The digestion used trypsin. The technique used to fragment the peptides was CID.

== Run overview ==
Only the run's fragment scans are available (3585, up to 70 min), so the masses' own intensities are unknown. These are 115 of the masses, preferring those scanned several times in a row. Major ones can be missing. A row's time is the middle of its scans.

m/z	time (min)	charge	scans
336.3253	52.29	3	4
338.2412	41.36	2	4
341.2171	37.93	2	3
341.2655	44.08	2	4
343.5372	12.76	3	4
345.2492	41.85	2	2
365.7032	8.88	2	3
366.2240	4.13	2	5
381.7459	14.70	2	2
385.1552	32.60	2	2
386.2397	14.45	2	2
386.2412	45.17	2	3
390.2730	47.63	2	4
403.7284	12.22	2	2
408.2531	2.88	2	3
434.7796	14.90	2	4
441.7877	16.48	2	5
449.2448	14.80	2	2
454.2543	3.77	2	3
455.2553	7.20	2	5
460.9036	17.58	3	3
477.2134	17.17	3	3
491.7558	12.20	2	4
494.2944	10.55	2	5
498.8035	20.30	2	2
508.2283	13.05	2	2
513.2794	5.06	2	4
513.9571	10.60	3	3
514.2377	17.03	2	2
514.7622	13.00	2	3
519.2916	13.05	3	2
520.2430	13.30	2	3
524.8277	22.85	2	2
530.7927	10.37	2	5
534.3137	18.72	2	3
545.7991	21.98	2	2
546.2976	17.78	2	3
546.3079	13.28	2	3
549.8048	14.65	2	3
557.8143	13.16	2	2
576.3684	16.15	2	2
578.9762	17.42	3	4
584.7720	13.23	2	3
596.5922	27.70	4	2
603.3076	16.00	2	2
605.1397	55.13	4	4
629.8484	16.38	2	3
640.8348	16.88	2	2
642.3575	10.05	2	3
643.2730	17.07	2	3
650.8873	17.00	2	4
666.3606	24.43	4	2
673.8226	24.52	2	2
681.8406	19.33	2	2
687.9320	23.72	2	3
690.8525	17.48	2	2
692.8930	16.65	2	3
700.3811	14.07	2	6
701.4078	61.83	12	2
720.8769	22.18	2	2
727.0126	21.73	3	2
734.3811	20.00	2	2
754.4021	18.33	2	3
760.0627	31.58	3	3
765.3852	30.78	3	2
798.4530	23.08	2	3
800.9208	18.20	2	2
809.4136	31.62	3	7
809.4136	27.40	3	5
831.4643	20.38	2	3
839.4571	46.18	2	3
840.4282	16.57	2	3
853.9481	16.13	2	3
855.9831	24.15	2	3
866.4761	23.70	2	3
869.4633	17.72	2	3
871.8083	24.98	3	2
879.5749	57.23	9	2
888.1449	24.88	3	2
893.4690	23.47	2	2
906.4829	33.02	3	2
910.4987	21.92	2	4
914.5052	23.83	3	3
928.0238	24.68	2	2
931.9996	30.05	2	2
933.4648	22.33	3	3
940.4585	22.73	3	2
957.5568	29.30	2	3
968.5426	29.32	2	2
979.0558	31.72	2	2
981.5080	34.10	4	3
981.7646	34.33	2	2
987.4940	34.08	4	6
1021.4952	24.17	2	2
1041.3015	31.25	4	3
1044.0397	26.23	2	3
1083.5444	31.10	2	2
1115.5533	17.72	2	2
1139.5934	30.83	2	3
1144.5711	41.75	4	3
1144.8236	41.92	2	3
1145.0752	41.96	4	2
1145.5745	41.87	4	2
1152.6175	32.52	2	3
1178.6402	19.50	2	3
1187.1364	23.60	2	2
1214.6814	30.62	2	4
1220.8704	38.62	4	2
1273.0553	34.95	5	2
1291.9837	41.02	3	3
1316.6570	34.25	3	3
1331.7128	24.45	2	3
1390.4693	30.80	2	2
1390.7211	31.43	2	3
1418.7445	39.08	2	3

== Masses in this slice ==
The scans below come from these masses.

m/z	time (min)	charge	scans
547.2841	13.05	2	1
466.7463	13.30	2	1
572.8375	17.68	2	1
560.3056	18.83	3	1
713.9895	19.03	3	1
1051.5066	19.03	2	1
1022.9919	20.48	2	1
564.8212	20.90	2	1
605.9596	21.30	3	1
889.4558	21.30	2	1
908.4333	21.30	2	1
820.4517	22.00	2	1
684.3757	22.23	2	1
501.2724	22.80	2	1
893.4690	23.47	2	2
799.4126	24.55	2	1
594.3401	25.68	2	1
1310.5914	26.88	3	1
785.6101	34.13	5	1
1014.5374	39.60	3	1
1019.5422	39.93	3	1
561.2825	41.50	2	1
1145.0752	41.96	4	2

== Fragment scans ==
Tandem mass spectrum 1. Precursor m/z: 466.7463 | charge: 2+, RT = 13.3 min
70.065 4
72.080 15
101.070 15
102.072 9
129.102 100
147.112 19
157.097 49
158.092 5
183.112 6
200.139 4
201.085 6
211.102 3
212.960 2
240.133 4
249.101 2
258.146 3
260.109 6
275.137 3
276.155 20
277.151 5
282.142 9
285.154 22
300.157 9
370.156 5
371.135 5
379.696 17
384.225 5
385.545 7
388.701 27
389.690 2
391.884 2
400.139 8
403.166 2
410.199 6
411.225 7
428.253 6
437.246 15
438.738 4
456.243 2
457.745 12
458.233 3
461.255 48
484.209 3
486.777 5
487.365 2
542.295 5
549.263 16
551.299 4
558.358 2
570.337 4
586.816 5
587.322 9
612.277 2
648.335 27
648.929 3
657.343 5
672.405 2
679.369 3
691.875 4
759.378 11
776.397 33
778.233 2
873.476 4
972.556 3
Rank 1: GVQVC(cam)IEK
Assignment confidence: high
Assignments:
70.065 4 ?
72.080 15 immonium V
101.070 15 immonium Q
102.072 9 ?
129.102 100 a2
147.112 19 y1
157.097 49 b2
158.092 5 ?
183.112 6 ?
200.139 4 ?
201.085 6 ?
211.102 3 ?
212.960 2 ?
240.133 4 ?
249.101 2 ?
258.146 3 y2-H2O
260.109 6 ?
275.137 3 y4^2
276.155 20 y2
277.151 5 ?
282.142 9 ?
285.154 22 b3
300.157 9 ?
370.156 5 ?
371.135 5 ?
379.696 17 y6-H2O^2
384.225 5 b4
385.545 7 ?
388.701 27 y6^2
389.690 2 ?
391.884 2 ?
400.139 8 ?
403.166 2 int. C(cam)IE
410.199 6 ?
411.225 7 ?
428.253 6 ?
437.246 15 ?
438.738 4 ?
456.243 2 ?
457.745 12 precursor-H2O^2
458.233 3 precursor-NH3^2
461.255 48 ?
484.209 3 ?
486.777 5 ?
487.365 2 ?
542.295 5 ?
549.263 16 y4
551.299 4 ?
558.358 2 ?
570.337 4 ?
586.816 5 ?
587.322 9 ?
612.277 2 ?
648.335 27 y5
648.929 3 ?
657.343 5 b6
672.405 2 ?
679.369 3 ?
691.875 4 ?
759.378 11 y6-NH3
776.397 33 y6
778.233 2 ?
873.476 4 ?
972.556 3 ?

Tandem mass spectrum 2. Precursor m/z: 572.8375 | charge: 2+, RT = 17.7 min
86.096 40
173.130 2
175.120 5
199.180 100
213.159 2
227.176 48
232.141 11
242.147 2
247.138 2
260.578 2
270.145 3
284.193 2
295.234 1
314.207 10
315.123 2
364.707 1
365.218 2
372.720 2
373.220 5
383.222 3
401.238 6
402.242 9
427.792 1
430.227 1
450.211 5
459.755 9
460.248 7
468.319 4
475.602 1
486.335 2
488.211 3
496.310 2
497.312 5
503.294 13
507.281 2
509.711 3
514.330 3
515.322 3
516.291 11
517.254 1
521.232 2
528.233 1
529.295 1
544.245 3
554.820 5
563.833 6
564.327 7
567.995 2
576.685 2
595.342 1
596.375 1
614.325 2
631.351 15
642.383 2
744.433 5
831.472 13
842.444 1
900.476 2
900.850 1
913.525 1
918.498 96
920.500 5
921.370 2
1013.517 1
Rank 1: LISSLQTGIGR
Assignment confidence: very high
Assignments:
86.096 40 immonium L/I
173.130 2 ?
175.120 5 y1
199.180 100 a2
213.159 2 ?
227.176 48 b2
232.141 11 y2
242.147 2 ?
247.138 2 ?
260.578 2 ?
270.145 3 ?
284.193 2 ?
295.234 1 ?
314.207 10 b3
315.123 2 ?
364.707 1 ?
365.218 2 ?
372.720 2 y7^2
373.220 5 ?
383.222 3 b4-H2O
401.238 6 b4
402.242 9 y4
427.792 1 ?
430.227 1 int. SLQT
450.211 5 ?
459.755 9 y9^2
460.248 7 ?
468.319 4 ?
475.602 1 ?
486.335 2 ?
488.211 3 ?
496.310 2 b5-H2O
497.312 5 ?
503.294 13 y5
507.281 2 y10-H2O^2
509.711 3 ?
514.330 3 b5
515.322 3 ?
516.291 11 y10^2
517.254 1 ?
521.232 2 ?
528.233 1 ?
529.295 1 ?
544.245 3 ?
554.820 5 ?
563.833 6 precursor-H2O^2
564.327 7 precursor-NH3^2
567.995 2 ?
576.685 2 ?
595.342 1 ?
596.375 1 ?
614.325 2 y6-NH3
631.351 15 y6
642.383 2 b6
744.433 5 y7
831.472 13 y8
842.444 1 ?
900.476 2 y9-H2O
900.850 1 ?
913.525 1 b9
918.498 96 y9
920.500 5 ?
921.370 2 ?
1013.517 1 ?

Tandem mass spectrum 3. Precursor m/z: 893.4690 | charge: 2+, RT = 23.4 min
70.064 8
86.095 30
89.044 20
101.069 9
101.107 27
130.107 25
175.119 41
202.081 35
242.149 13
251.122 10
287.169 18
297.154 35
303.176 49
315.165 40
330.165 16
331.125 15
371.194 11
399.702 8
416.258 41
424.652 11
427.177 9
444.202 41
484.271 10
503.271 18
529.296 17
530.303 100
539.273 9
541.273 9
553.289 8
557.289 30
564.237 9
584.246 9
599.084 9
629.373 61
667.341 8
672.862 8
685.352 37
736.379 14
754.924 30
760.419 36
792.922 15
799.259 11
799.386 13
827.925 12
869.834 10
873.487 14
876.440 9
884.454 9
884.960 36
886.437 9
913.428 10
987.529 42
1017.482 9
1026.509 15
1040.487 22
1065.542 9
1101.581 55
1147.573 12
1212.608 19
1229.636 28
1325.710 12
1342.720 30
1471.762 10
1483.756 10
Rank 1: NSIELQNNLMVNLQR
Assignment confidence: very high
Assignments:
70.064 8 ?
86.095 30 immonium L/I
89.044 20 ?
101.069 9 immonium Q
101.107 27 ?
130.107 25 ?
175.119 41 y1
202.081 35 b2
242.149 13 int. LQ
251.122 10 ?
287.169 18 a3
297.154 35 b3-H2O
303.176 49 y2
315.165 40 b3
330.165 16 int. SIE
331.125 15 ?
371.194 11 ?
399.702 8 ?
416.258 41 y3
424.652 11 ?
427.177 9 b4-NH3
444.202 41 b4
484.271 10 int. IELQ
503.271 18 ?
529.296 17 a5
530.303 100 y4
539.273 9 b5-H2O
541.273 9 ?
553.289 8 ?
557.289 30 b5
564.237 9 ?
584.246 9 ?
599.084 9 ?
629.373 61 y5
667.341 8 b6-H2O
672.862 8 ?
685.352 37 b6
736.379 14 y12^2
754.924 30 ?
760.419 36 y6
792.922 15 y13^2
799.259 11 ?
799.386 13 b7
827.925 12 y14-NH3^2
869.834 10 ?
873.487 14 y7
876.440 9 ?
884.454 9 precursor-H2O^2
884.960 36 precursor-NH3^2
886.437 9 ?
913.428 10 b8
987.529 42 y8
1017.482 9 ?
1026.509 15 b9
1040.487 22 ?
1065.542 9 ?
1101.581 55 y9
1147.573 12 ?
1212.608 19 y10-NH3
1229.636 28 y10
1325.710 12 y11-NH3
1342.720 30 y11
1471.762 10 y12
1483.756 10 b13

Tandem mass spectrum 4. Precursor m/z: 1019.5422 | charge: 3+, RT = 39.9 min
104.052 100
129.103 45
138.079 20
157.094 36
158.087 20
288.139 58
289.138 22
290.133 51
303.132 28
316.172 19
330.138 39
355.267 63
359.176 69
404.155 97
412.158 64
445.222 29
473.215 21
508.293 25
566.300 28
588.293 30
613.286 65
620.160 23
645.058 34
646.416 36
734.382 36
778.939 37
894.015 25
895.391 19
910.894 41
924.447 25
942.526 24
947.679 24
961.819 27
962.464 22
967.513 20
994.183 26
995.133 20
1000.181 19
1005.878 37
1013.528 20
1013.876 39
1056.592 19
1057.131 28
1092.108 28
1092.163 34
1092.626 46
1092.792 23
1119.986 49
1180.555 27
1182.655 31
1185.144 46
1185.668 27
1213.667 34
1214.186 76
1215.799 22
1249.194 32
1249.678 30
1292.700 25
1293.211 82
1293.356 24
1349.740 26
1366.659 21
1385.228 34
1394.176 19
Rank 1: (carb)-LMANSAGSVADLVEVGIRVEGLADVIMKR
Assignment confidence: low
Assignments:
104.052 100 immonium M
129.103 45 a1
138.079 20 ?
157.094 36 b1
158.087 20 ?
288.139 58 b2
289.138 22 ?
290.133 51 ?
303.132 28 ?
316.172 19 ?
330.138 39 int. NSAG
355.267 63 ?
359.176 69 b3
404.155 97 int. MANS
412.158 64 ?
445.222 29 a4
473.215 21 b4
508.293 25 ?
566.300 28 y10^2
588.293 30 ?
613.286 65 b6-H2O
620.160 23 ?
645.058 34 ?
646.416 36 y5
734.382 36 ?
778.939 37 y14^2
894.015 25 ?
895.391 19 ?
910.894 41 ?
924.447 25 ?
942.526 24 y17^2
947.679 24 ?
961.819 27 ?
962.464 22 ?
967.513 20 y28^3
994.183 26 ?
995.133 20 ?
1000.181 19 ?
1005.878 37 ?
1013.528 20 precursor-H2O^3
1013.876 39 precursor-NH3^3
1056.592 19 y19^2
1057.131 28 ?
1092.108 28 y20^2
1092.163 34 ?
1092.626 46 ?
1092.792 23 ?
1119.986 49 ?
1180.555 27 ?
1182.655 31 ?
1185.144 46 y22^2
1185.668 27 ?
1213.667 34 y23^2
1214.186 76 ?
1215.799 22 ?
1249.194 32 y24^2
1249.678 30 ?
1292.700 25 y25^2
1293.211 82 ?
1293.356 24 ?
1349.740 26 y26^2
1366.659 21 ?
1385.228 34 y27^2
1394.176 19 ?

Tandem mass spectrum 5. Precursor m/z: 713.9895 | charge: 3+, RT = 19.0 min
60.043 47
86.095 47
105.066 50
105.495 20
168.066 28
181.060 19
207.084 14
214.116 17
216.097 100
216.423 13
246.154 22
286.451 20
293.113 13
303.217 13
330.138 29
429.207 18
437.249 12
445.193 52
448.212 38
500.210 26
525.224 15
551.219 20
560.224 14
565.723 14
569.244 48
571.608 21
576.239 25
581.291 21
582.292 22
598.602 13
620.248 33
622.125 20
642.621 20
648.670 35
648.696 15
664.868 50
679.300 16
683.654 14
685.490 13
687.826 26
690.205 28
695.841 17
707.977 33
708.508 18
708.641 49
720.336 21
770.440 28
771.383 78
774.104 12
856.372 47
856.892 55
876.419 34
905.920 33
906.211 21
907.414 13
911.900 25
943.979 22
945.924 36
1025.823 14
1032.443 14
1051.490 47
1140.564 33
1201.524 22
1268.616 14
Rank 1: SQNVYELQEAGIGGIC(cam)HAR with a calcium ion in place of two protons (+37.947 Da) (unlocalised)
Assignment confidence: low
Assignments:
60.043 47 a1
86.095 47 immonium L/I
105.066 50 ?
105.495 20 ?
168.066 28 ?
181.060 19 ?
207.084 14 ?
214.116 17 ?
216.097 100 b2
216.423 13 ?
246.154 22 y2
286.451 20 ?
293.113 13 ?
303.217 13 ?
330.138 29 b3
429.207 18 b4
437.249 12 ?
445.193 52 ?
448.212 38 ?
500.210 26 ?
525.224 15 ?
551.219 20 ?
560.224 14 ?
565.723 14 ?
569.244 48 ?
571.608 21 ?
576.239 25 ?
581.291 21 ?
582.292 22 ?
598.602 13 ?
620.248 33 ?
622.125 20 ?
642.621 20 ?
648.670 35 ?
648.696 15 ?
664.868 50 ?
679.300 16 ?
683.654 14 ?
685.490 13 ?
687.826 26 ?
690.205 28 ?
695.841 17 ?
707.977 33 precursor-H2O^3
708.508 18 ?
708.641 49 ?
720.336 21 ?
770.440 28 ?
771.383 78 ?
774.104 12 ?
856.372 47 y15^2
856.892 55 ?
876.419 34 ?
905.920 33 y16^2
906.211 21 ?
907.414 13 ?
911.900 25 ?
943.979 22 ?
945.924 36 ?
1025.823 14 ?
1032.443 14 ?
1051.490 47 ?
1140.564 33 y11
1201.524 22 ?
1268.616 14 y12

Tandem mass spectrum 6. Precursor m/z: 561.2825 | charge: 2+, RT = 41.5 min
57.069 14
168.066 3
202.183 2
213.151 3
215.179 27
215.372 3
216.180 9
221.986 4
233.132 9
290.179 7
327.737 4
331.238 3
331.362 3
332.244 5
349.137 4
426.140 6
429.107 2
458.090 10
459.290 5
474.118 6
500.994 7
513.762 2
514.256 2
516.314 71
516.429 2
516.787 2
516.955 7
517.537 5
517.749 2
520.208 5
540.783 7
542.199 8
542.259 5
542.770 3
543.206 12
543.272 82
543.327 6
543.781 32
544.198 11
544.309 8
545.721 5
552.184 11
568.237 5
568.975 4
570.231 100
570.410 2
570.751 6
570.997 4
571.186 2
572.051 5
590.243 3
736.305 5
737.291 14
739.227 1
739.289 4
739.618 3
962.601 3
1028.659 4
Rank 1: no reliable match

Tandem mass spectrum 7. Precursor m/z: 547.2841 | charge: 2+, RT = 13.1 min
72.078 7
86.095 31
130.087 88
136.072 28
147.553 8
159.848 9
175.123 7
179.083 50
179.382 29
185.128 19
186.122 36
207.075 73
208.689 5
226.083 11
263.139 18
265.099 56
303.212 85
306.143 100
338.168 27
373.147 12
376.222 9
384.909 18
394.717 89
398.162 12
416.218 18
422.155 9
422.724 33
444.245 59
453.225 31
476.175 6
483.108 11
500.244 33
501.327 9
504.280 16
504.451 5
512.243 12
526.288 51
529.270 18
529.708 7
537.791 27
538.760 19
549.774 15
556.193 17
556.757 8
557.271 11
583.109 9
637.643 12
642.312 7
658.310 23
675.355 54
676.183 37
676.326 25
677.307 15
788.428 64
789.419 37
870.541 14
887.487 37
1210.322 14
Rank 1: (carb)-YVIQEDRK
Assignment confidence: high
Assignments:
72.078 7 immonium V
86.095 31 immonium L/I
130.087 88 y1-NH3
136.072 28 ?
147.553 8 ?
159.848 9 ?
175.123 7 ?
179.083 50 a1
179.382 29 ?
185.128 19 ?
186.122 36 ?
207.075 73 b1
208.689 5 ?
226.083 11 ?
263.139 18 ?
265.099 56 ?
303.212 85 y2
306.143 100 b2
338.168 27 y5^2
373.147 12 ?
376.222 9 ?
384.909 18 ?
394.717 89 y6^2
398.162 12 ?
416.218 18 ?
422.155 9 ?
422.724 33 ?
444.245 59 y7^2
453.225 31 ?
476.175 6 ?
483.108 11 ?
500.244 33 ?
501.327 9 ?
504.280 16 ?
504.451 5 ?
512.243 12 ?
526.288 51 ?
529.270 18 b4-H2O
529.708 7 ?
537.791 27 ?
538.760 19 precursor-NH3^2
549.774 15 ?
556.193 17 ?
556.757 8 ?
557.271 11 ?
583.109 9 ?
637.643 12 ?
642.312 7 ?
658.310 23 b5-H2O
675.355 54 y5
676.183 37 ?
676.326 25 b5
677.307 15 ?
788.428 64 y6
789.419 37 ?
870.541 14 ?
887.487 37 y7
1210.322 14 ?

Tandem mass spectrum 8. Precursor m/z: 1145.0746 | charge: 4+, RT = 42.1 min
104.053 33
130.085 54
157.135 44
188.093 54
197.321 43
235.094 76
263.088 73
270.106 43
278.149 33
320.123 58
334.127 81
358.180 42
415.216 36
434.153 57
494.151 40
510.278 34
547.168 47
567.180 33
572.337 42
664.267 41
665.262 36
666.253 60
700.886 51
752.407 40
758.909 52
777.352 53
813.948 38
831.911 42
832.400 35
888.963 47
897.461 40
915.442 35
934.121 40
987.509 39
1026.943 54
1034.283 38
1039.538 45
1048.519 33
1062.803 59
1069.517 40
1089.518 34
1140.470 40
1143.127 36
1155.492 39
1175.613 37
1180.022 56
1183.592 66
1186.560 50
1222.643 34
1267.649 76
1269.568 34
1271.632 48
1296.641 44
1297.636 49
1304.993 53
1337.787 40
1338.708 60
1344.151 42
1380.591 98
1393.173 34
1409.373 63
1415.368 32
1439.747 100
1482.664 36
Rank 1: MMAC(cam)AVIFETRPALALITTIANVAMKESNMQVASFVYSHMK selected as M+2
Assignment confidence: high
Assignments:
104.053 33 immonium M
130.085 54 y1-NH3
157.135 44 ?
188.093 54 ?
197.321 43 ?
235.094 76 a2
263.088 73 b2
270.106 43 ?
278.149 33 y2
320.123 58 ?
334.127 81 b3
358.180 42 ?
415.216 36 y3
434.153 57 int. MAC(cam)A
494.151 40 b4
510.278 34 ?
547.168 47 ?
567.180 33 ?
572.337 42 ?
664.267 41 b6
665.262 36 ?
666.253 60 ?
700.886 51 ?
752.407 40 ?
758.909 52 ?
777.352 53 b7
813.948 38 ?
831.911 42 b15^2
832.400 35 ?
888.963 47 ?
897.461 40 ?
915.442 35 ?
934.121 40 y25^3
987.509 39 ?
1026.943 54 ?
1034.283 38 ?
1039.538 45 ?
1048.519 33 ?
1062.803 59 ?
1069.517 40 y9
1089.518 34 ?
1140.470 40 ?
1143.127 36 ?
1155.492 39 ?
1175.613 37 ?
1180.022 56 ?
1183.592 66 ?
1186.560 50 y21^2
1222.643 34 ?
1267.649 76 ?
1269.568 34 ?
1271.632 48 ?
1296.641 44 y11
1297.636 49 y11 13C
1304.993 53 ?
1337.787 40 ?
1338.708 60 ?
1344.151 42 y24^2
1380.591 98 ?
1393.173 34 ?
1409.373 63 ?
1415.368 32 ?
1439.747 100 ?
1482.664 36 ?

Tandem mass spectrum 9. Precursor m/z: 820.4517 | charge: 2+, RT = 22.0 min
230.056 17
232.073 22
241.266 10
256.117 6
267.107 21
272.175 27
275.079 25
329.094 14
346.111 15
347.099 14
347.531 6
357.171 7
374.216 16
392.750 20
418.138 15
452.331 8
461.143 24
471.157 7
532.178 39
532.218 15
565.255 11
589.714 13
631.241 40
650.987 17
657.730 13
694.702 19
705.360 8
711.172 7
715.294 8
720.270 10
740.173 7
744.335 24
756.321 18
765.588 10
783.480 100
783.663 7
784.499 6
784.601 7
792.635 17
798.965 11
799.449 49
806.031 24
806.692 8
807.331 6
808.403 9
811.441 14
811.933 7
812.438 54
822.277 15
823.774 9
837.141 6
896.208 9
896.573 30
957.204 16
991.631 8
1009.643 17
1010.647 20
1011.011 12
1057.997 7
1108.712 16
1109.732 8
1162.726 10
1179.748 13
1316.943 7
Rank 1: (carb)-AC(cam)ADAVILPLKAQAR
Assignment confidence: high
Assignments:
230.056 17 ?
232.073 22 ?
241.266 10 ?
256.117 6 ?
267.107 21 ?
272.175 27 ?
275.079 25 b2
329.094 14 ?
346.111 15 b3
347.099 14 int. C(cam)AD
347.531 6 ?
357.171 7 ?
374.216 16 y3
392.750 20 ?
418.138 15 int. C(cam)ADA
452.331 8 ?
461.143 24 b4
471.157 7 ?
532.178 39 b5
532.218 15 ?
565.255 11 ?
589.714 13 ?
631.241 40 b6
650.987 17 ?
657.730 13 ?
694.702 19 ?
705.360 8 ?
711.172 7 ?
715.294 8 ?
720.270 10 ?
740.173 7 ?
744.335 24 b7
756.321 18 ?
765.588 10 ?
783.480 100 y7
783.663 7 ?
784.499 6 ?
784.601 7 ?
792.635 17 ?
798.965 11 ?
799.449 49 ?
806.031 24 ?
806.692 8 ?
807.331 6 ?
808.403 9 ?
811.441 14 precursor-H2O^2
811.933 7 precursor-NH3^2
812.438 54 ?
822.277 15 ?
823.774 9 ?
837.141 6 ?
896.208 9 ?
896.573 30 y8
957.204 16 ?
991.631 8 ?
1009.643 17 y9
1010.647 20 y9 13C
1011.011 12 ?
1057.997 7 ?
1108.712 16 y10
1109.732 8 ?
1162.726 10 y11-NH3
1179.748 13 y11
1316.943 7 ?

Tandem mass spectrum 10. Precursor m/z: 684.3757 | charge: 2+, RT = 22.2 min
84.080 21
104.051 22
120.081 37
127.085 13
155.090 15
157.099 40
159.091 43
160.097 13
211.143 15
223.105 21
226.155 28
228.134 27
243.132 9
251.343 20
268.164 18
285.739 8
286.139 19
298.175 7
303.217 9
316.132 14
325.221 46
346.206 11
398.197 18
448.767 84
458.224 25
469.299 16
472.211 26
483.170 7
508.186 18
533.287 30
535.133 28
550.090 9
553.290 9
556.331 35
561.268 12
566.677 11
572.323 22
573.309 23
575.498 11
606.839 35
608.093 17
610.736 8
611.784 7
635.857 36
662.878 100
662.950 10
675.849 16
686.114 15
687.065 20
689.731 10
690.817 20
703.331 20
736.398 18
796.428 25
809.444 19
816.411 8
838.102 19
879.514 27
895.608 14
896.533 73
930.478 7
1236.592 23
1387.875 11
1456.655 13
Rank 1: unidentified

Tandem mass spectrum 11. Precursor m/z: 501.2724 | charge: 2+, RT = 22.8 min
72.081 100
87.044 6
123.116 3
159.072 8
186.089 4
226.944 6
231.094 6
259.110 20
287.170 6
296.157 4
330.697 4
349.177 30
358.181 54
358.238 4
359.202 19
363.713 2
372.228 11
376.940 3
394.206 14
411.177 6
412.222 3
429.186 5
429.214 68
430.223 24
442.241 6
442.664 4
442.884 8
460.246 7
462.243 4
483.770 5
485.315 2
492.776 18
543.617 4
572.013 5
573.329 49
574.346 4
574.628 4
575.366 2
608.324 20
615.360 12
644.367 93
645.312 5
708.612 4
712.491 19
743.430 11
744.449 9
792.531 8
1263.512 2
Rank 1: (fo)-MVVALTSPR
Assignment confidence: high
Assignments:
72.081 100 immonium V
87.044 6 ?
123.116 3 ?
159.072 8 ?
186.089 4 ?
226.944 6 ?
231.094 6 ?
259.110 20 b2
287.170 6 y5^2
296.157 4 ?
330.697 4 ?
349.177 30 ?
358.181 54 b3
358.238 4 ?
359.202 19 y3
363.713 2 y7-NH3^2
372.228 11 y7^2
376.940 3 ?
394.206 14 ?
411.177 6 ?
412.222 3 ?
429.186 5 ?
429.214 68 b4
430.223 24 ?
442.241 6 y4-H2O
442.664 4 ?
442.884 8 ?
460.246 7 y4
462.243 4 ?
483.770 5 ?
485.315 2 ?
492.776 18 ?
543.617 4 ?
572.013 5 ?
573.329 49 y5
574.346 4 ?
574.628 4 ?
575.366 2 ?
608.324 20 ?
615.360 12 ?
644.367 93 y6
645.312 5 ?
708.612 4 ?
712.491 19 ?
743.430 11 y7
744.449 9 ?
792.531 8 ?
1263.512 2 ?

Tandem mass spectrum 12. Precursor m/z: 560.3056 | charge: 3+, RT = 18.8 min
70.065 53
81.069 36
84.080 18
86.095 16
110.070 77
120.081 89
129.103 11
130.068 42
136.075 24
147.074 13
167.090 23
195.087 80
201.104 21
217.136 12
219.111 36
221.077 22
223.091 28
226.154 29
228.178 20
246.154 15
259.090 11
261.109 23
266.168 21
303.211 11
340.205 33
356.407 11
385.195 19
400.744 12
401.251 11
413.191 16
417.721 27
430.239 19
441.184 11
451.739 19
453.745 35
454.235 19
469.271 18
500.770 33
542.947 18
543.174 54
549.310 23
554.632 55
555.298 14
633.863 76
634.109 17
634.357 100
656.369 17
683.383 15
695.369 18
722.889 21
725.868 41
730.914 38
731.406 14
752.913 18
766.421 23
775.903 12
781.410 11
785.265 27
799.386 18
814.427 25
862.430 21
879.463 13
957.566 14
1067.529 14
Rank 1: FAGHPAAQVKLEWPK
Assignment confidence: high
Assignments:
70.065 53 immonium P
81.069 36 ?
84.080 18 immonium K-NH3
86.095 16 immonium L/I
110.070 77 immonium H
120.081 89 immonium F
129.103 11 y1-H2O
130.068 42 ?
136.075 24 ?
147.074 13 ?
167.090 23 ?
195.087 80 ?
201.104 21 b2-H2O
217.136 12 ?
219.111 36 b2
221.077 22 ?
223.091 28 ?
226.154 29 y2-H2O
228.178 20 ?
246.154 15 ?
259.090 11 ?
261.109 23 ?
266.168 21 ?
303.211 11 ?
340.205 33 ?
356.407 11 ?
385.195 19 a4
400.744 12 y6^2
401.251 11 ?
413.191 16 b4
417.721 27 ?
430.239 19 y3
441.184 11 ?
451.739 19 ?
453.745 35 ?
454.235 19 ?
469.271 18 ?
500.770 33 ?
542.947 18 ?
543.174 54 ?
549.310 23 ?
554.632 55 precursor-NH3^3
555.298 14 ?
633.863 76 y11^2
634.109 17 ?
634.357 100 ?
656.369 17 ?
683.383 15 ?
695.369 18 ?
722.889 21 ?
725.868 41 ?
730.914 38 y13^2
731.406 14 ?
752.913 18 ?
766.421 23 y14^2
775.903 12 ?
781.410 11 ?
785.265 27 ?
799.386 18 ?
814.427 25 ?
862.430 21 b9-NH3
879.463 13 b9
957.566 14 ?
1067.529 14 ?

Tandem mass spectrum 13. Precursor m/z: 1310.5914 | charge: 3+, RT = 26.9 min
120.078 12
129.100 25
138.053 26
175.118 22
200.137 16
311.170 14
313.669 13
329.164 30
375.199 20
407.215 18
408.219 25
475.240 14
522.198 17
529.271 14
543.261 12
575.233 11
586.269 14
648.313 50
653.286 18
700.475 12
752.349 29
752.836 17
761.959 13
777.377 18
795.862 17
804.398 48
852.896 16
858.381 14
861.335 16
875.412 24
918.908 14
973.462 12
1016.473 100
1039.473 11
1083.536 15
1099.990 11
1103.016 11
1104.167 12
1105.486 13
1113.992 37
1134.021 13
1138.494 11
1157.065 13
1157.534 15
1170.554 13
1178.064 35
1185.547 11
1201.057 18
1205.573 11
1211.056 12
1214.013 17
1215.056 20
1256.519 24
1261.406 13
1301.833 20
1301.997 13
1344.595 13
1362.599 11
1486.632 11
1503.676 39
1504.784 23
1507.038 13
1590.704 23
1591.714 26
Rank 1: MKYYGSGALMTSAMSEQVYQISPFNEPDGVAAMEAR
Assignment confidence: high
Assignments:
120.078 12 immonium F
129.100 25 ?
138.053 26 ?
175.118 22 y1
200.137 16 ?
311.170 14 ?
313.669 13 ?
329.164 30 ?
375.199 20 y3
407.215 18 ?
408.219 25 ?
475.240 14 ?
522.198 17 ?
529.271 14 ?
543.261 12 ?
575.233 11 ?
586.269 14 b4
648.313 50 y6
653.286 18 ?
700.475 12 ?
752.349 29 y14^2
752.836 17 ?
761.959 13 ?
777.377 18 ?
795.862 17 y15^2
804.398 48 y8
852.896 16 ?
858.381 14 b8
861.335 16 ?
875.412 24 ?
918.908 14 b17^2
973.462 12 ?
1016.473 100 y10
1039.473 11 ?
1083.536 15 ?
1099.990 11 ?
1103.016 11 y20-NH3^2
1104.167 12 ?
1105.486 13 b20-NH3^2
1113.992 37 b20^2
1134.021 13 ?
1138.494 11 ?
1157.065 13 ?
1157.534 15 ?
1170.554 13 b21^2
1178.064 35 ?
1185.547 11 b11-H2O
1201.057 18 ?
1205.573 11 ?
1211.056 12 y22-NH3^2
1214.013 17 ?
1215.056 20 ?
1256.519 24 ?
1261.406 13 ?
1301.833 20 ?
1301.997 13 ?
1344.595 13 b13-NH3
1362.599 11 ?
1486.632 11 ?
1503.676 39 y14
1504.784 23 ?
1507.038 13 ?
1590.704 23 y15
1591.714 26 y30-H2O^2

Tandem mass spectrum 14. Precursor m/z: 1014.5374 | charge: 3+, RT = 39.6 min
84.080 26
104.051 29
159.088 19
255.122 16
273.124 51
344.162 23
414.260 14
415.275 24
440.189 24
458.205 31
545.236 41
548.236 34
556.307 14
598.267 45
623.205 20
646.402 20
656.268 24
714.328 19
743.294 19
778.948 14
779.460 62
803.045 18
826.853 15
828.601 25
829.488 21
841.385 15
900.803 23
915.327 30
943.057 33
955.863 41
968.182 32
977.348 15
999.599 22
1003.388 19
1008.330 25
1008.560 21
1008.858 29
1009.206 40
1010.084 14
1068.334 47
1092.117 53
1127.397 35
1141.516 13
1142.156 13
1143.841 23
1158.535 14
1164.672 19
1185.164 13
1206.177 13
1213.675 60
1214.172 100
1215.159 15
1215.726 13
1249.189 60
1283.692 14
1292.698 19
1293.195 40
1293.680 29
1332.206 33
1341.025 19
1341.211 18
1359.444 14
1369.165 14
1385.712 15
Rank 1: (fo)-LMANSAGSVADLVEVGIRVEGLADVIMKR
Assignment confidence: low
Assignments:
84.080 26 immonium K-NH3
104.051 29 immonium M
159.088 19 ?
255.122 16 ?
273.124 51 b2
344.162 23 b3
414.260 14 ?
415.275 24 ?
440.189 24 b4-H2O
458.205 31 b4
545.236 41 b5
548.236 34 ?
556.307 14 ?
598.267 45 b6-H2O
623.205 20 ?
646.402 20 y5
656.268 24 b7-NH3
714.328 19 ?
743.294 19 b8-NH3
778.948 14 y14^2
779.460 62 ?
803.045 18 ?
826.853 15 ?
828.601 25 ?
829.488 21 ?
841.385 15 b9-H2O
900.803 23 ?
915.327 30 ?
943.057 33 ?
955.863 41 ?
968.182 32 ?
977.348 15 ?
999.599 22 ?
1003.388 19 ?
1008.330 25 ?
1008.560 21 ?
1008.858 29 precursor-NH3^3
1009.206 40 ?
1010.084 14 ?
1068.334 47 ?
1092.117 53 y20^2
1127.397 35 ?
1141.516 13 b12-NH3
1142.156 13 ?
1143.841 23 ?
1158.535 14 b12
1164.672 19 ?
1185.164 13 y22^2
1206.177 13 ?
1213.675 60 y23^2
1214.172 100 y23^2 13C
1215.159 15 ?
1215.726 13 ?
1249.189 60 y24^2
1283.692 14 y25-H2O^2
1292.698 19 y25^2
1293.195 40 y25^2 13C
1293.680 29 ?
1332.206 33 ?
1341.025 19 ?
1341.211 18 y26-NH3^2
1359.444 14 ?
1369.165 14 ?
1385.712 15 ?

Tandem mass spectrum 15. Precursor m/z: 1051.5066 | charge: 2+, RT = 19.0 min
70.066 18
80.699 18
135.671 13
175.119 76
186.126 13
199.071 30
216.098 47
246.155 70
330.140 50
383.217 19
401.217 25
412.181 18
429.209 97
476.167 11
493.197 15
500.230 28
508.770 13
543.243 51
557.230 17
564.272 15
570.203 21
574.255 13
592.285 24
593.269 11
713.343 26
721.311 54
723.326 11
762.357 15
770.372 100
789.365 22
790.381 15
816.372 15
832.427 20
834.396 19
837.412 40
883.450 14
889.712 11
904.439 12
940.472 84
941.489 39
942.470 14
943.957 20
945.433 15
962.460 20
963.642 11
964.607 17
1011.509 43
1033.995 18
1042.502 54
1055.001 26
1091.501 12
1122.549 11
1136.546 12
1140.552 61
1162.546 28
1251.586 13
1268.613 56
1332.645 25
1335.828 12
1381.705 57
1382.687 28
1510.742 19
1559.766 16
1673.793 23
Rank 1: SQNVYELQEAGIGGIC(cam)HAR
Assignment confidence: very high
Assignments:
70.066 18 ?
80.699 18 ?
135.671 13 ?
175.119 76 y1
186.126 13 ?
199.071 30 b2-NH3
216.098 47 b2
246.155 70 y2
330.140 50 b3
383.217 19 y3
401.217 25 ?
412.181 18 b4-NH3
429.209 97 b4
476.167 11 ?
493.197 15 ?
500.230 28 int. ELQE
508.770 13 ?
543.243 51 y4
557.230 17 ?
564.272 15 ?
570.203 21 ?
574.255 13 b5-H2O
592.285 24 ?
593.269 11 ?
713.343 26 y6
721.311 54 b6
723.326 11 ?
762.357 15 ?
770.372 100 y7
789.365 22 ?
790.381 15 ?
816.372 15 b7-H2O
832.427 20 ?
834.396 19 b7
837.412 40 y15^2
883.450 14 y8
889.712 11 ?
904.439 12 ?
940.472 84 y9
941.489 39 ?
942.470 14 ?
943.957 20 y17^2
945.433 15 b8-NH3
962.460 20 b8
963.642 11 ?
964.607 17 ?
1011.509 43 y10
1033.995 18 ?
1042.502 54 precursor-H2O^2
1055.001 26 ?
1091.501 12 b9
1122.549 11 y11-H2O
1136.546 12 ?
1140.552 61 y11
1162.546 28 b10
1251.586 13 y12-NH3
1268.613 56 y12
1332.645 25 b12
1335.828 12 ?
1381.705 57 y13
1382.687 28 ?
1510.742 19 y14
1559.766 16 b15
1673.793 23 y15

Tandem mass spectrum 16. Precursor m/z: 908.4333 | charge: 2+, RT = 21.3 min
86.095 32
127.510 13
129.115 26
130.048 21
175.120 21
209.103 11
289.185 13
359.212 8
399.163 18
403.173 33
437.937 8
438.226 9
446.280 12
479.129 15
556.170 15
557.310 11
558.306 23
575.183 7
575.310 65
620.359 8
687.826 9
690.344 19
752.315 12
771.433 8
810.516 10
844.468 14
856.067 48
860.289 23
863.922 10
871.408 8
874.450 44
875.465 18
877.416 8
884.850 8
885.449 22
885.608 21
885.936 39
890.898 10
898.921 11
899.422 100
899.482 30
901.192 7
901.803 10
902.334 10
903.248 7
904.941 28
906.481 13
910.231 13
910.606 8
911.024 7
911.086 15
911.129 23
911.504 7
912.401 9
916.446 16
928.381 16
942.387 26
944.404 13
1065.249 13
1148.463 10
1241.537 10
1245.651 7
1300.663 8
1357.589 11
Rank 1: EALQPIHDLADEAISR with a calcium ion in place of two protons (+37.947 Da); the site is not settled
Assignment confidence: very low
Assignments:
86.095 32 immonium L/I
127.510 13 ?
129.115 26 immonium R
130.048 21 ?
175.120 21 y1
209.103 11 ?
289.185 13 ?
359.212 8 ?
399.163 18 ?
403.173 33 ?
437.937 8 ?
438.226 9 ?
446.280 12 y4
479.129 15 ?
556.170 15 ?
557.310 11 y5-H2O
558.306 23 ?
575.183 7 ?
575.310 65 y5
620.359 8 ?
687.826 9 y12^2
690.344 19 y6
752.315 12 ?
771.433 8 ?
810.516 10 ?
844.468 14 ?
856.067 48 ?
860.289 23 ?
863.922 10 ?
871.408 8 ?
874.450 44 y8
875.465 18 ?
877.416 8 ?
884.850 8 ?
885.449 22 ?
885.608 21 ?
885.936 39 ?
890.898 10 ?
898.921 11 ?
899.422 100 precursor-H2O^2
899.482 30 ?
901.192 7 ?
901.803 10 ?
902.334 10 ?
903.248 7 ?
904.941 28 ?
906.481 13 ?
910.231 13 ?
910.606 8 ?
911.024 7 ?
911.086 15 ?
911.129 23 ?
911.504 7 ?
912.401 9 ?
916.446 16 ?
928.381 16 ?
942.387 26 b8
944.404 13 ?
1065.249 13 ?
1148.463 10 ?
1241.537 10 b11
1245.651 7 ?
1300.663 8 ?
1357.589 11 y12-NH3

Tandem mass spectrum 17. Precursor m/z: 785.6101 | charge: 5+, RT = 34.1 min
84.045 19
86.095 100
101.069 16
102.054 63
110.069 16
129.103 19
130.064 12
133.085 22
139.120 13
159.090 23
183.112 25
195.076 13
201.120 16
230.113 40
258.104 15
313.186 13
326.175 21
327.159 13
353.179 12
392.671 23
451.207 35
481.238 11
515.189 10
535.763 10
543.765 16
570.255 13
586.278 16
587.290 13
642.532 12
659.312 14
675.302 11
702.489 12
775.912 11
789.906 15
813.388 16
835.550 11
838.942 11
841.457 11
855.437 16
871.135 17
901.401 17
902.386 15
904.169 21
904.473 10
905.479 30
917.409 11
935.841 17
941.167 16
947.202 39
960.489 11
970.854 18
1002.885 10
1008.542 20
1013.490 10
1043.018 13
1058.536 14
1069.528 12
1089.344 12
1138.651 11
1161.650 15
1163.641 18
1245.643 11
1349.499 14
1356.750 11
Rank 1: unknown

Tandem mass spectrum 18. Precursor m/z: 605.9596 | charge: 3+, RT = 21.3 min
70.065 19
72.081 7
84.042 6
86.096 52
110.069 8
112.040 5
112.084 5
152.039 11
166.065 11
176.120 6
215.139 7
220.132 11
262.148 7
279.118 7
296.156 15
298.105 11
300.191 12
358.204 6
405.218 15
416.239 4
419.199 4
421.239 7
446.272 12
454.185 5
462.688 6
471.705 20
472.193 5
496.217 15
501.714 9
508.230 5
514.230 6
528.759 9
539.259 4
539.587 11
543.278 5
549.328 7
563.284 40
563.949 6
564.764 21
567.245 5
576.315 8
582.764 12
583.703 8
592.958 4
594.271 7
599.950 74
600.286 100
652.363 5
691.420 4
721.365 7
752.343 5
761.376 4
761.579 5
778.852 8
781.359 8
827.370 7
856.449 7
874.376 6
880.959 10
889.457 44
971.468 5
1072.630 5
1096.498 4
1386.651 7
Rank 1: none found

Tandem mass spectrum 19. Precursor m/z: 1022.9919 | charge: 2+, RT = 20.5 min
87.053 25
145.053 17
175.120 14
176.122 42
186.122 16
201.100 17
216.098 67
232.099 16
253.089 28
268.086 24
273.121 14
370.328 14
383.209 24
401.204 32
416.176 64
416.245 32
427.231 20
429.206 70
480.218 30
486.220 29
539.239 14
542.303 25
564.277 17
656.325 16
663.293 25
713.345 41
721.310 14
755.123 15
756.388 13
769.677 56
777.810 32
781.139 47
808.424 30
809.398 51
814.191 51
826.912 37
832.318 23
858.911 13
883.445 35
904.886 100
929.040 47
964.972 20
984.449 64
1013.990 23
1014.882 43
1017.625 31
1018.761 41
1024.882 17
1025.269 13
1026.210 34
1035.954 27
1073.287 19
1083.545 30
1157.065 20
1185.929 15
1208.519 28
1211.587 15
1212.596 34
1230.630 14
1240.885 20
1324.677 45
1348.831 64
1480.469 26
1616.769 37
Relative to scan 15, the neutral mass is about 57.03 Da lighter. Recurring here: scan 15's b2, b4, b6, y1 and y3. Moved by the same mass: that scan's y4 to 486.220, y6 to 656.325, y7 to 713.345, y9 to 883.445, y12 to 1211.587.
Rank 1: SQNVYELQEAGIGGICHAR
Assignment confidence: very high
Assignments:
87.053 25 immonium N
145.053 17 ?
175.120 14 y1
176.122 42 ?
186.122 16 ?
201.100 17 ?
216.098 67 b2
232.099 16 ?
253.089 28 ?
268.086 24 ?
273.121 14 ?
370.328 14 ?
383.209 24 y3
401.204 32 ?
416.176 64 ?
416.245 32 ?
427.231 20 ?
429.206 70 b4
480.218 30 ?
486.220 29 y4
539.239 14 ?
542.303 25 ?
564.277 17 ?
656.325 16 y6
663.293 25 ?
713.345 41 y7
721.310 14 b6
755.123 15 ?
756.388 13 ?
769.677 56 ?
777.810 32 ?
781.139 47 ?
808.424 30 ?
809.398 51 y8-NH3
814.191 51 ?
826.912 37 ?
832.318 23 ?
858.911 13 ?
883.445 35 y9
904.886 100 ?
929.040 47 ?
964.972 20 ?
984.449 64 ?
1013.990 23 precursor-H2O^2
1014.882 43 ?
1017.625 31 ?
1018.761 41 ?
1024.882 17 ?
1025.269 13 ?
1026.210 34 ?
1035.954 27 ?
1073.287 19 ?
1083.545 30 ?
1157.065 20 ?
1185.929 15 ?
1208.519 28 ?
1211.587 15 y12
1212.596 34 ?
1230.630 14 ?
1240.885 20 ?
1324.677 45 y13
1348.831 64 ?
1480.469 26 ?
1616.769 37 y15

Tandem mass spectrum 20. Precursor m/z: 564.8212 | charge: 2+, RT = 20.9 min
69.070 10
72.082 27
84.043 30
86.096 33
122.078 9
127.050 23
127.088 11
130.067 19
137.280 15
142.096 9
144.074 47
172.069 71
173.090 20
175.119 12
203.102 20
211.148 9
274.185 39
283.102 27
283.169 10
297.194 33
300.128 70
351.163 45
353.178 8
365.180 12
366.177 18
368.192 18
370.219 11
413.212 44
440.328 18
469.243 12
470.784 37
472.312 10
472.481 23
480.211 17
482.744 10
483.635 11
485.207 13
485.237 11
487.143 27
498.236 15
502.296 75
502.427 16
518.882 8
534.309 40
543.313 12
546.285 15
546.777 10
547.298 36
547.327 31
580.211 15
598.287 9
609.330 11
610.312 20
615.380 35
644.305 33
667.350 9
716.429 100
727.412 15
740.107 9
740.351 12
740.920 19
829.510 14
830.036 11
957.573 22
Rank 1: (carb)-QQLTLVEVR
Assignment confidence: high
Assignments:
69.070 10 ?
72.082 27 immonium V
84.043 30 immonium E-H2O
86.096 33 immonium L/I
122.078 9 ?
127.050 23 ?
127.088 11 ?
130.067 19 ?
137.280 15 ?
142.096 9 ?
144.074 47 a1
172.069 71 b1
173.090 20 ?
175.119 12 y1
203.102 20 ?
211.148 9 ?
274.185 39 y2
283.102 27 b2-NH3
283.169 10 ?
297.194 33 ?
300.128 70 b2
351.163 45 ?
353.178 8 ?
365.180 12 ?
366.177 18 ?
368.192 18 ?
370.219 11 ?
413.212 44 b3
440.328 18 ?
469.243 12 ?
470.784 37 ?
472.312 10 ?
472.481 23 ?
480.211 17 ?
482.744 10 ?
483.635 11 ?
485.207 13 ?
485.237 11 ?
487.143 27 ?
498.236 15 ?
502.296 75 y4
502.427 16 ?
518.882 8 ?
534.309 40 ?
543.313 12 ?
546.285 15 ?
546.777 10 ?
547.298 36 ?
547.327 31 ?
580.211 15 ?
598.287 9 ?
609.330 11 b5-H2O
610.312 20 b5-NH3
615.380 35 y5
644.305 33 ?
667.350 9 ?
716.429 100 y6
727.412 15 ?
740.107 9 ?
740.351 12 ?
740.920 19 ?
829.510 14 y7
830.036 11 ?
957.573 22 y8

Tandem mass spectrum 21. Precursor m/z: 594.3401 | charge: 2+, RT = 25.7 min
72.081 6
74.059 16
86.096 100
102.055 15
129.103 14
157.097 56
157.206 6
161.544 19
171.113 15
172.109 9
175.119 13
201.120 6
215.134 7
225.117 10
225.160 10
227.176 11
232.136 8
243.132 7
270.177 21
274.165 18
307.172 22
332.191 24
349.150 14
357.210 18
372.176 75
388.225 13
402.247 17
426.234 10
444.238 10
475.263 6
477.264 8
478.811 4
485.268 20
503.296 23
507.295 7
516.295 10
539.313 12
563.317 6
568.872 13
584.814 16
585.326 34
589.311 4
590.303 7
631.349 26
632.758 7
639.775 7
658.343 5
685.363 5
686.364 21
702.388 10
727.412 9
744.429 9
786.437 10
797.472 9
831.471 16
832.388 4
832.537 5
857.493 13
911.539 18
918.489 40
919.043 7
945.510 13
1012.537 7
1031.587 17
Compared with scan 2, the neutral mass is about 43.01 Da heavier. Shared peaks include scan 2's y2, y4, y5, y6, y7, y8, y9 and y10^2. Shifted by that mass: scan 2's b2 to 270.177, b3 to 357.210, b4 to 444.238.
Rank 1: (carb)-LISSLQTGIGR
Assignment confidence: high
Assignments:
72.081 6 ?
74.059 16 immonium T
86.096 100 immonium L/I
102.055 15 ?
129.103 14 a1
157.097 56 b1
157.206 6 ?
161.544 19 ?
171.113 15 int. GI
172.109 9 ?
175.119 13 y1
201.120 6 ?
215.134 7 ?
225.117 10 ?
225.160 10 ?
227.176 11 ?
232.136 8 y2
243.132 7 ?
270.177 21 b2
274.165 18 ?
307.172 22 y6-H2O^2
332.191 24 ?
349.150 14 ?
357.210 18 b3
372.176 75 ?
388.225 13 ?
402.247 17 y4
426.234 10 b4-H2O
444.238 10 b4
475.263 6 ?
477.264 8 ?
478.811 4 ?
485.268 20 ?
503.296 23 y5
507.295 7 y10-H2O^2
516.295 10 y10^2
539.313 12 b5-H2O
563.317 6 ?
568.872 13 ?
584.814 16 ?
585.326 34 precursor-H2O^2
589.311 4 ?
590.303 7 ?
631.349 26 y6
632.758 7 ?
639.775 7 ?
658.343 5 ?
685.363 5 ?
686.364 21 ?
702.388 10 ?
727.412 9 y7-NH3
744.429 9 y7
786.437 10 b7
797.472 9 ?
831.471 16 y8
832.388 4 ?
832.537 5 ?
857.493 13 ?
911.539 18 ?
918.489 40 y9
919.043 7 ?
945.510 13 ?
1012.537 7 ?
1031.587 17 y10

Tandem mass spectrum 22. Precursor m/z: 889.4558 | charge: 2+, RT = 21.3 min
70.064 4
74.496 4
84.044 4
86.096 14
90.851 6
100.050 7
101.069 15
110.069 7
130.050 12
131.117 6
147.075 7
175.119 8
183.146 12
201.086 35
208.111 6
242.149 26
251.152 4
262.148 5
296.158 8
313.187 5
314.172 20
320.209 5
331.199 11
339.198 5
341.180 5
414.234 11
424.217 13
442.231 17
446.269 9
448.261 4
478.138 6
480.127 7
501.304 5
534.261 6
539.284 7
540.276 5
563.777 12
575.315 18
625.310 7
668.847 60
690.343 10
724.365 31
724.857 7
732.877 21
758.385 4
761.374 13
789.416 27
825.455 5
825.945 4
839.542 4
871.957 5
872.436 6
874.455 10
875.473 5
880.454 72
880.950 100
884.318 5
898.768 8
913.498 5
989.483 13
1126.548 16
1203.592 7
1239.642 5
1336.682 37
Rank 1: EALQPIHDLADEAISR
Assignment confidence: very high
Assignments:
70.064 4 immonium P
74.496 4 ?
84.044 4 immonium E-H2O
86.096 14 immonium L/I
90.851 6 ?
100.050 7 ?
101.069 15 ?
110.069 7 immonium H
130.050 12 ?
131.117 6 ?
147.075 7 ?
175.119 8 y1
183.146 12 ?
201.086 35 b2
208.111 6 ?
242.149 26 int. LQ
251.152 4 int. IH
262.148 5 y2
296.158 8 b3-H2O
313.187 5 int. ALQ
314.172 20 b3
320.209 5 ?
331.199 11 ?
339.198 5 ?
341.180 5 ?
414.234 11 a4
424.217 13 b4-H2O
442.231 17 b4
446.269 9 y4
448.261 4 ?
478.138 6 ?
480.127 7 ?
501.304 5 ?
534.261 6 ?
539.284 7 b5
540.276 5 ?
563.777 12 y10^2
575.315 18 y5
625.310 7 ?
668.847 60 y12^2
690.343 10 y6
724.365 31 y13-NH3^2
724.857 7 ?
732.877 21 y13^2
758.385 4 ?
761.374 13 y7
789.416 27 b7
825.455 5 ?
825.945 4 ?
839.542 4 ?
871.957 5 ?
872.436 6 ?
874.455 10 y8
875.473 5 ?
880.454 72 precursor-H2O^2
880.950 100 precursor-NH3^2
884.318 5 ?
898.768 8 ?
913.498 5 ?
989.483 13 y9
1126.548 16 y10
1203.592 7 b11
1239.642 5 y11
1336.682 37 y12

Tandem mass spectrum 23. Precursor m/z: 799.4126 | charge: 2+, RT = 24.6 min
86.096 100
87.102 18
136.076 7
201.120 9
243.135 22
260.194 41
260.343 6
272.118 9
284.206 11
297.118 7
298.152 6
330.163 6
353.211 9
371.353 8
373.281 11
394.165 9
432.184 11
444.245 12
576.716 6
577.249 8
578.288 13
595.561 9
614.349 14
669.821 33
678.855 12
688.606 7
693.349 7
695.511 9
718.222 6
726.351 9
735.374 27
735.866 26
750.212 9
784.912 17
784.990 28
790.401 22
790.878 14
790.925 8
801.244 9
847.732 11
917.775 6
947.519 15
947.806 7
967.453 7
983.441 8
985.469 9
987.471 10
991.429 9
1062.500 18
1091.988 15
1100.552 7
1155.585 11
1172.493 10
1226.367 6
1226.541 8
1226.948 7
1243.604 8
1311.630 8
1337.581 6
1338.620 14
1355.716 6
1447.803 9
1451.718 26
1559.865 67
Rank 1: LEISGLPENAYLLK, carrying a potassium ion in place of a proton (+37.956 Da) at an undetermined site
Assignment confidence: high
Assignments:
86.096 100 immonium L/I
87.102 18 ?
136.076 7 immonium Y
201.120 9 ?
243.135 22 b2
260.194 41 y2
260.343 6 ?
272.118 9 ?
284.206 11 ?
297.118 7 ?
298.152 6 ?
330.163 6 int. EIS
353.211 9 ?
371.353 8 ?
373.281 11 y3
394.165 9 ?
432.184 11 ?
444.245 12 ?
576.716 6 ?
577.249 8 ?
578.288 13 y10^2
595.561 9 ?
614.349 14 ?
669.821 33 ?
678.855 12 ?
688.606 7 ?
693.349 7 ?
695.511 9 ?
718.222 6 ?
726.351 9 ?
735.374 27 ?
735.866 26 ?
750.212 9 ?
784.912 17 ?
784.990 28 ?
790.401 22 precursor-H2O^2
790.878 14 ?
790.925 8 ?
801.244 9 ?
847.732 11 ?
917.775 6 ?
947.519 15 ?
947.806 7 ?
967.453 7 y8-H2O
983.441 8 ?
985.469 9 y8
987.471 10 ?
991.429 9 ?
1062.500 18 b10
1091.988 15 ?
1100.552 7 ?
1155.585 11 y10
1172.493 10 ?
1226.367 6 ?
1226.541 8 ?
1226.948 7 ?
1243.604 8 ?
1311.630 8 ?
1337.581 6 ?
1338.620 14 b12
1355.716 6 y12
1447.803 9 ?
1451.718 26 b13
1559.865 67 ?

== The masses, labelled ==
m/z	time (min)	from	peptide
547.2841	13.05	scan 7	(carb)-YVIQEDRK
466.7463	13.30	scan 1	GVQVC(cam)IEK
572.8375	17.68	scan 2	LISSLQTGIGR
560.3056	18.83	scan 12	FAGHPAAQVKLEWPK
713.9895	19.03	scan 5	SQNVYELQEAGIGGIC(cam)HAR and a calcium ion in place of two protons (+37.947 Da), position not fixed by the fragments (only a guess)
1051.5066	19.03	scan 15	SQNVYELQEAGIGGIC(cam)HAR
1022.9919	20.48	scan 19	SQNVYELQEAGIGGICHAR
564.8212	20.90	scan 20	(carb)-QQLTLVEVR
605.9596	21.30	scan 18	unknown
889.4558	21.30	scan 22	EALQPIHDLADEAISR
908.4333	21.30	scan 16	EALQPIHDLADEAISR with a calcium ion in place of two protons (+37.947 Da) (unlocalised) (only a guess)
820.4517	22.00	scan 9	(carb)-AC(cam)ADAVILPLKAQAR
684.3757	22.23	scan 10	unknown
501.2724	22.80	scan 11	(fo)-MVVALTSPR
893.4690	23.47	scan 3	NSIELQNNLMVNLQR
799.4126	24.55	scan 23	LEISGLPENAYLLK plus a potassium ion in place of a proton (+37.956 Da), site not determined
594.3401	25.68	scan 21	(carb)-LISSLQTGIGR
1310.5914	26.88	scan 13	MKYYGSGALMTSAMSEQVYQISPFNEPDGVAAMEAR
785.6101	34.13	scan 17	unknown
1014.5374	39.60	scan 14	(fo)-LMANSAGSVADLVEVGIRVEGLADVIMKR (only a guess)
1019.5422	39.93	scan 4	(carb)-LMANSAGSVADLVEVGIRVEGLADVIMKR (only a guess)
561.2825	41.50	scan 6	unknown
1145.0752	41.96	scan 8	MMAC(cam)AVIFETRPALALITTIANVAMKESNMQVASFVYSHMK selected as M+2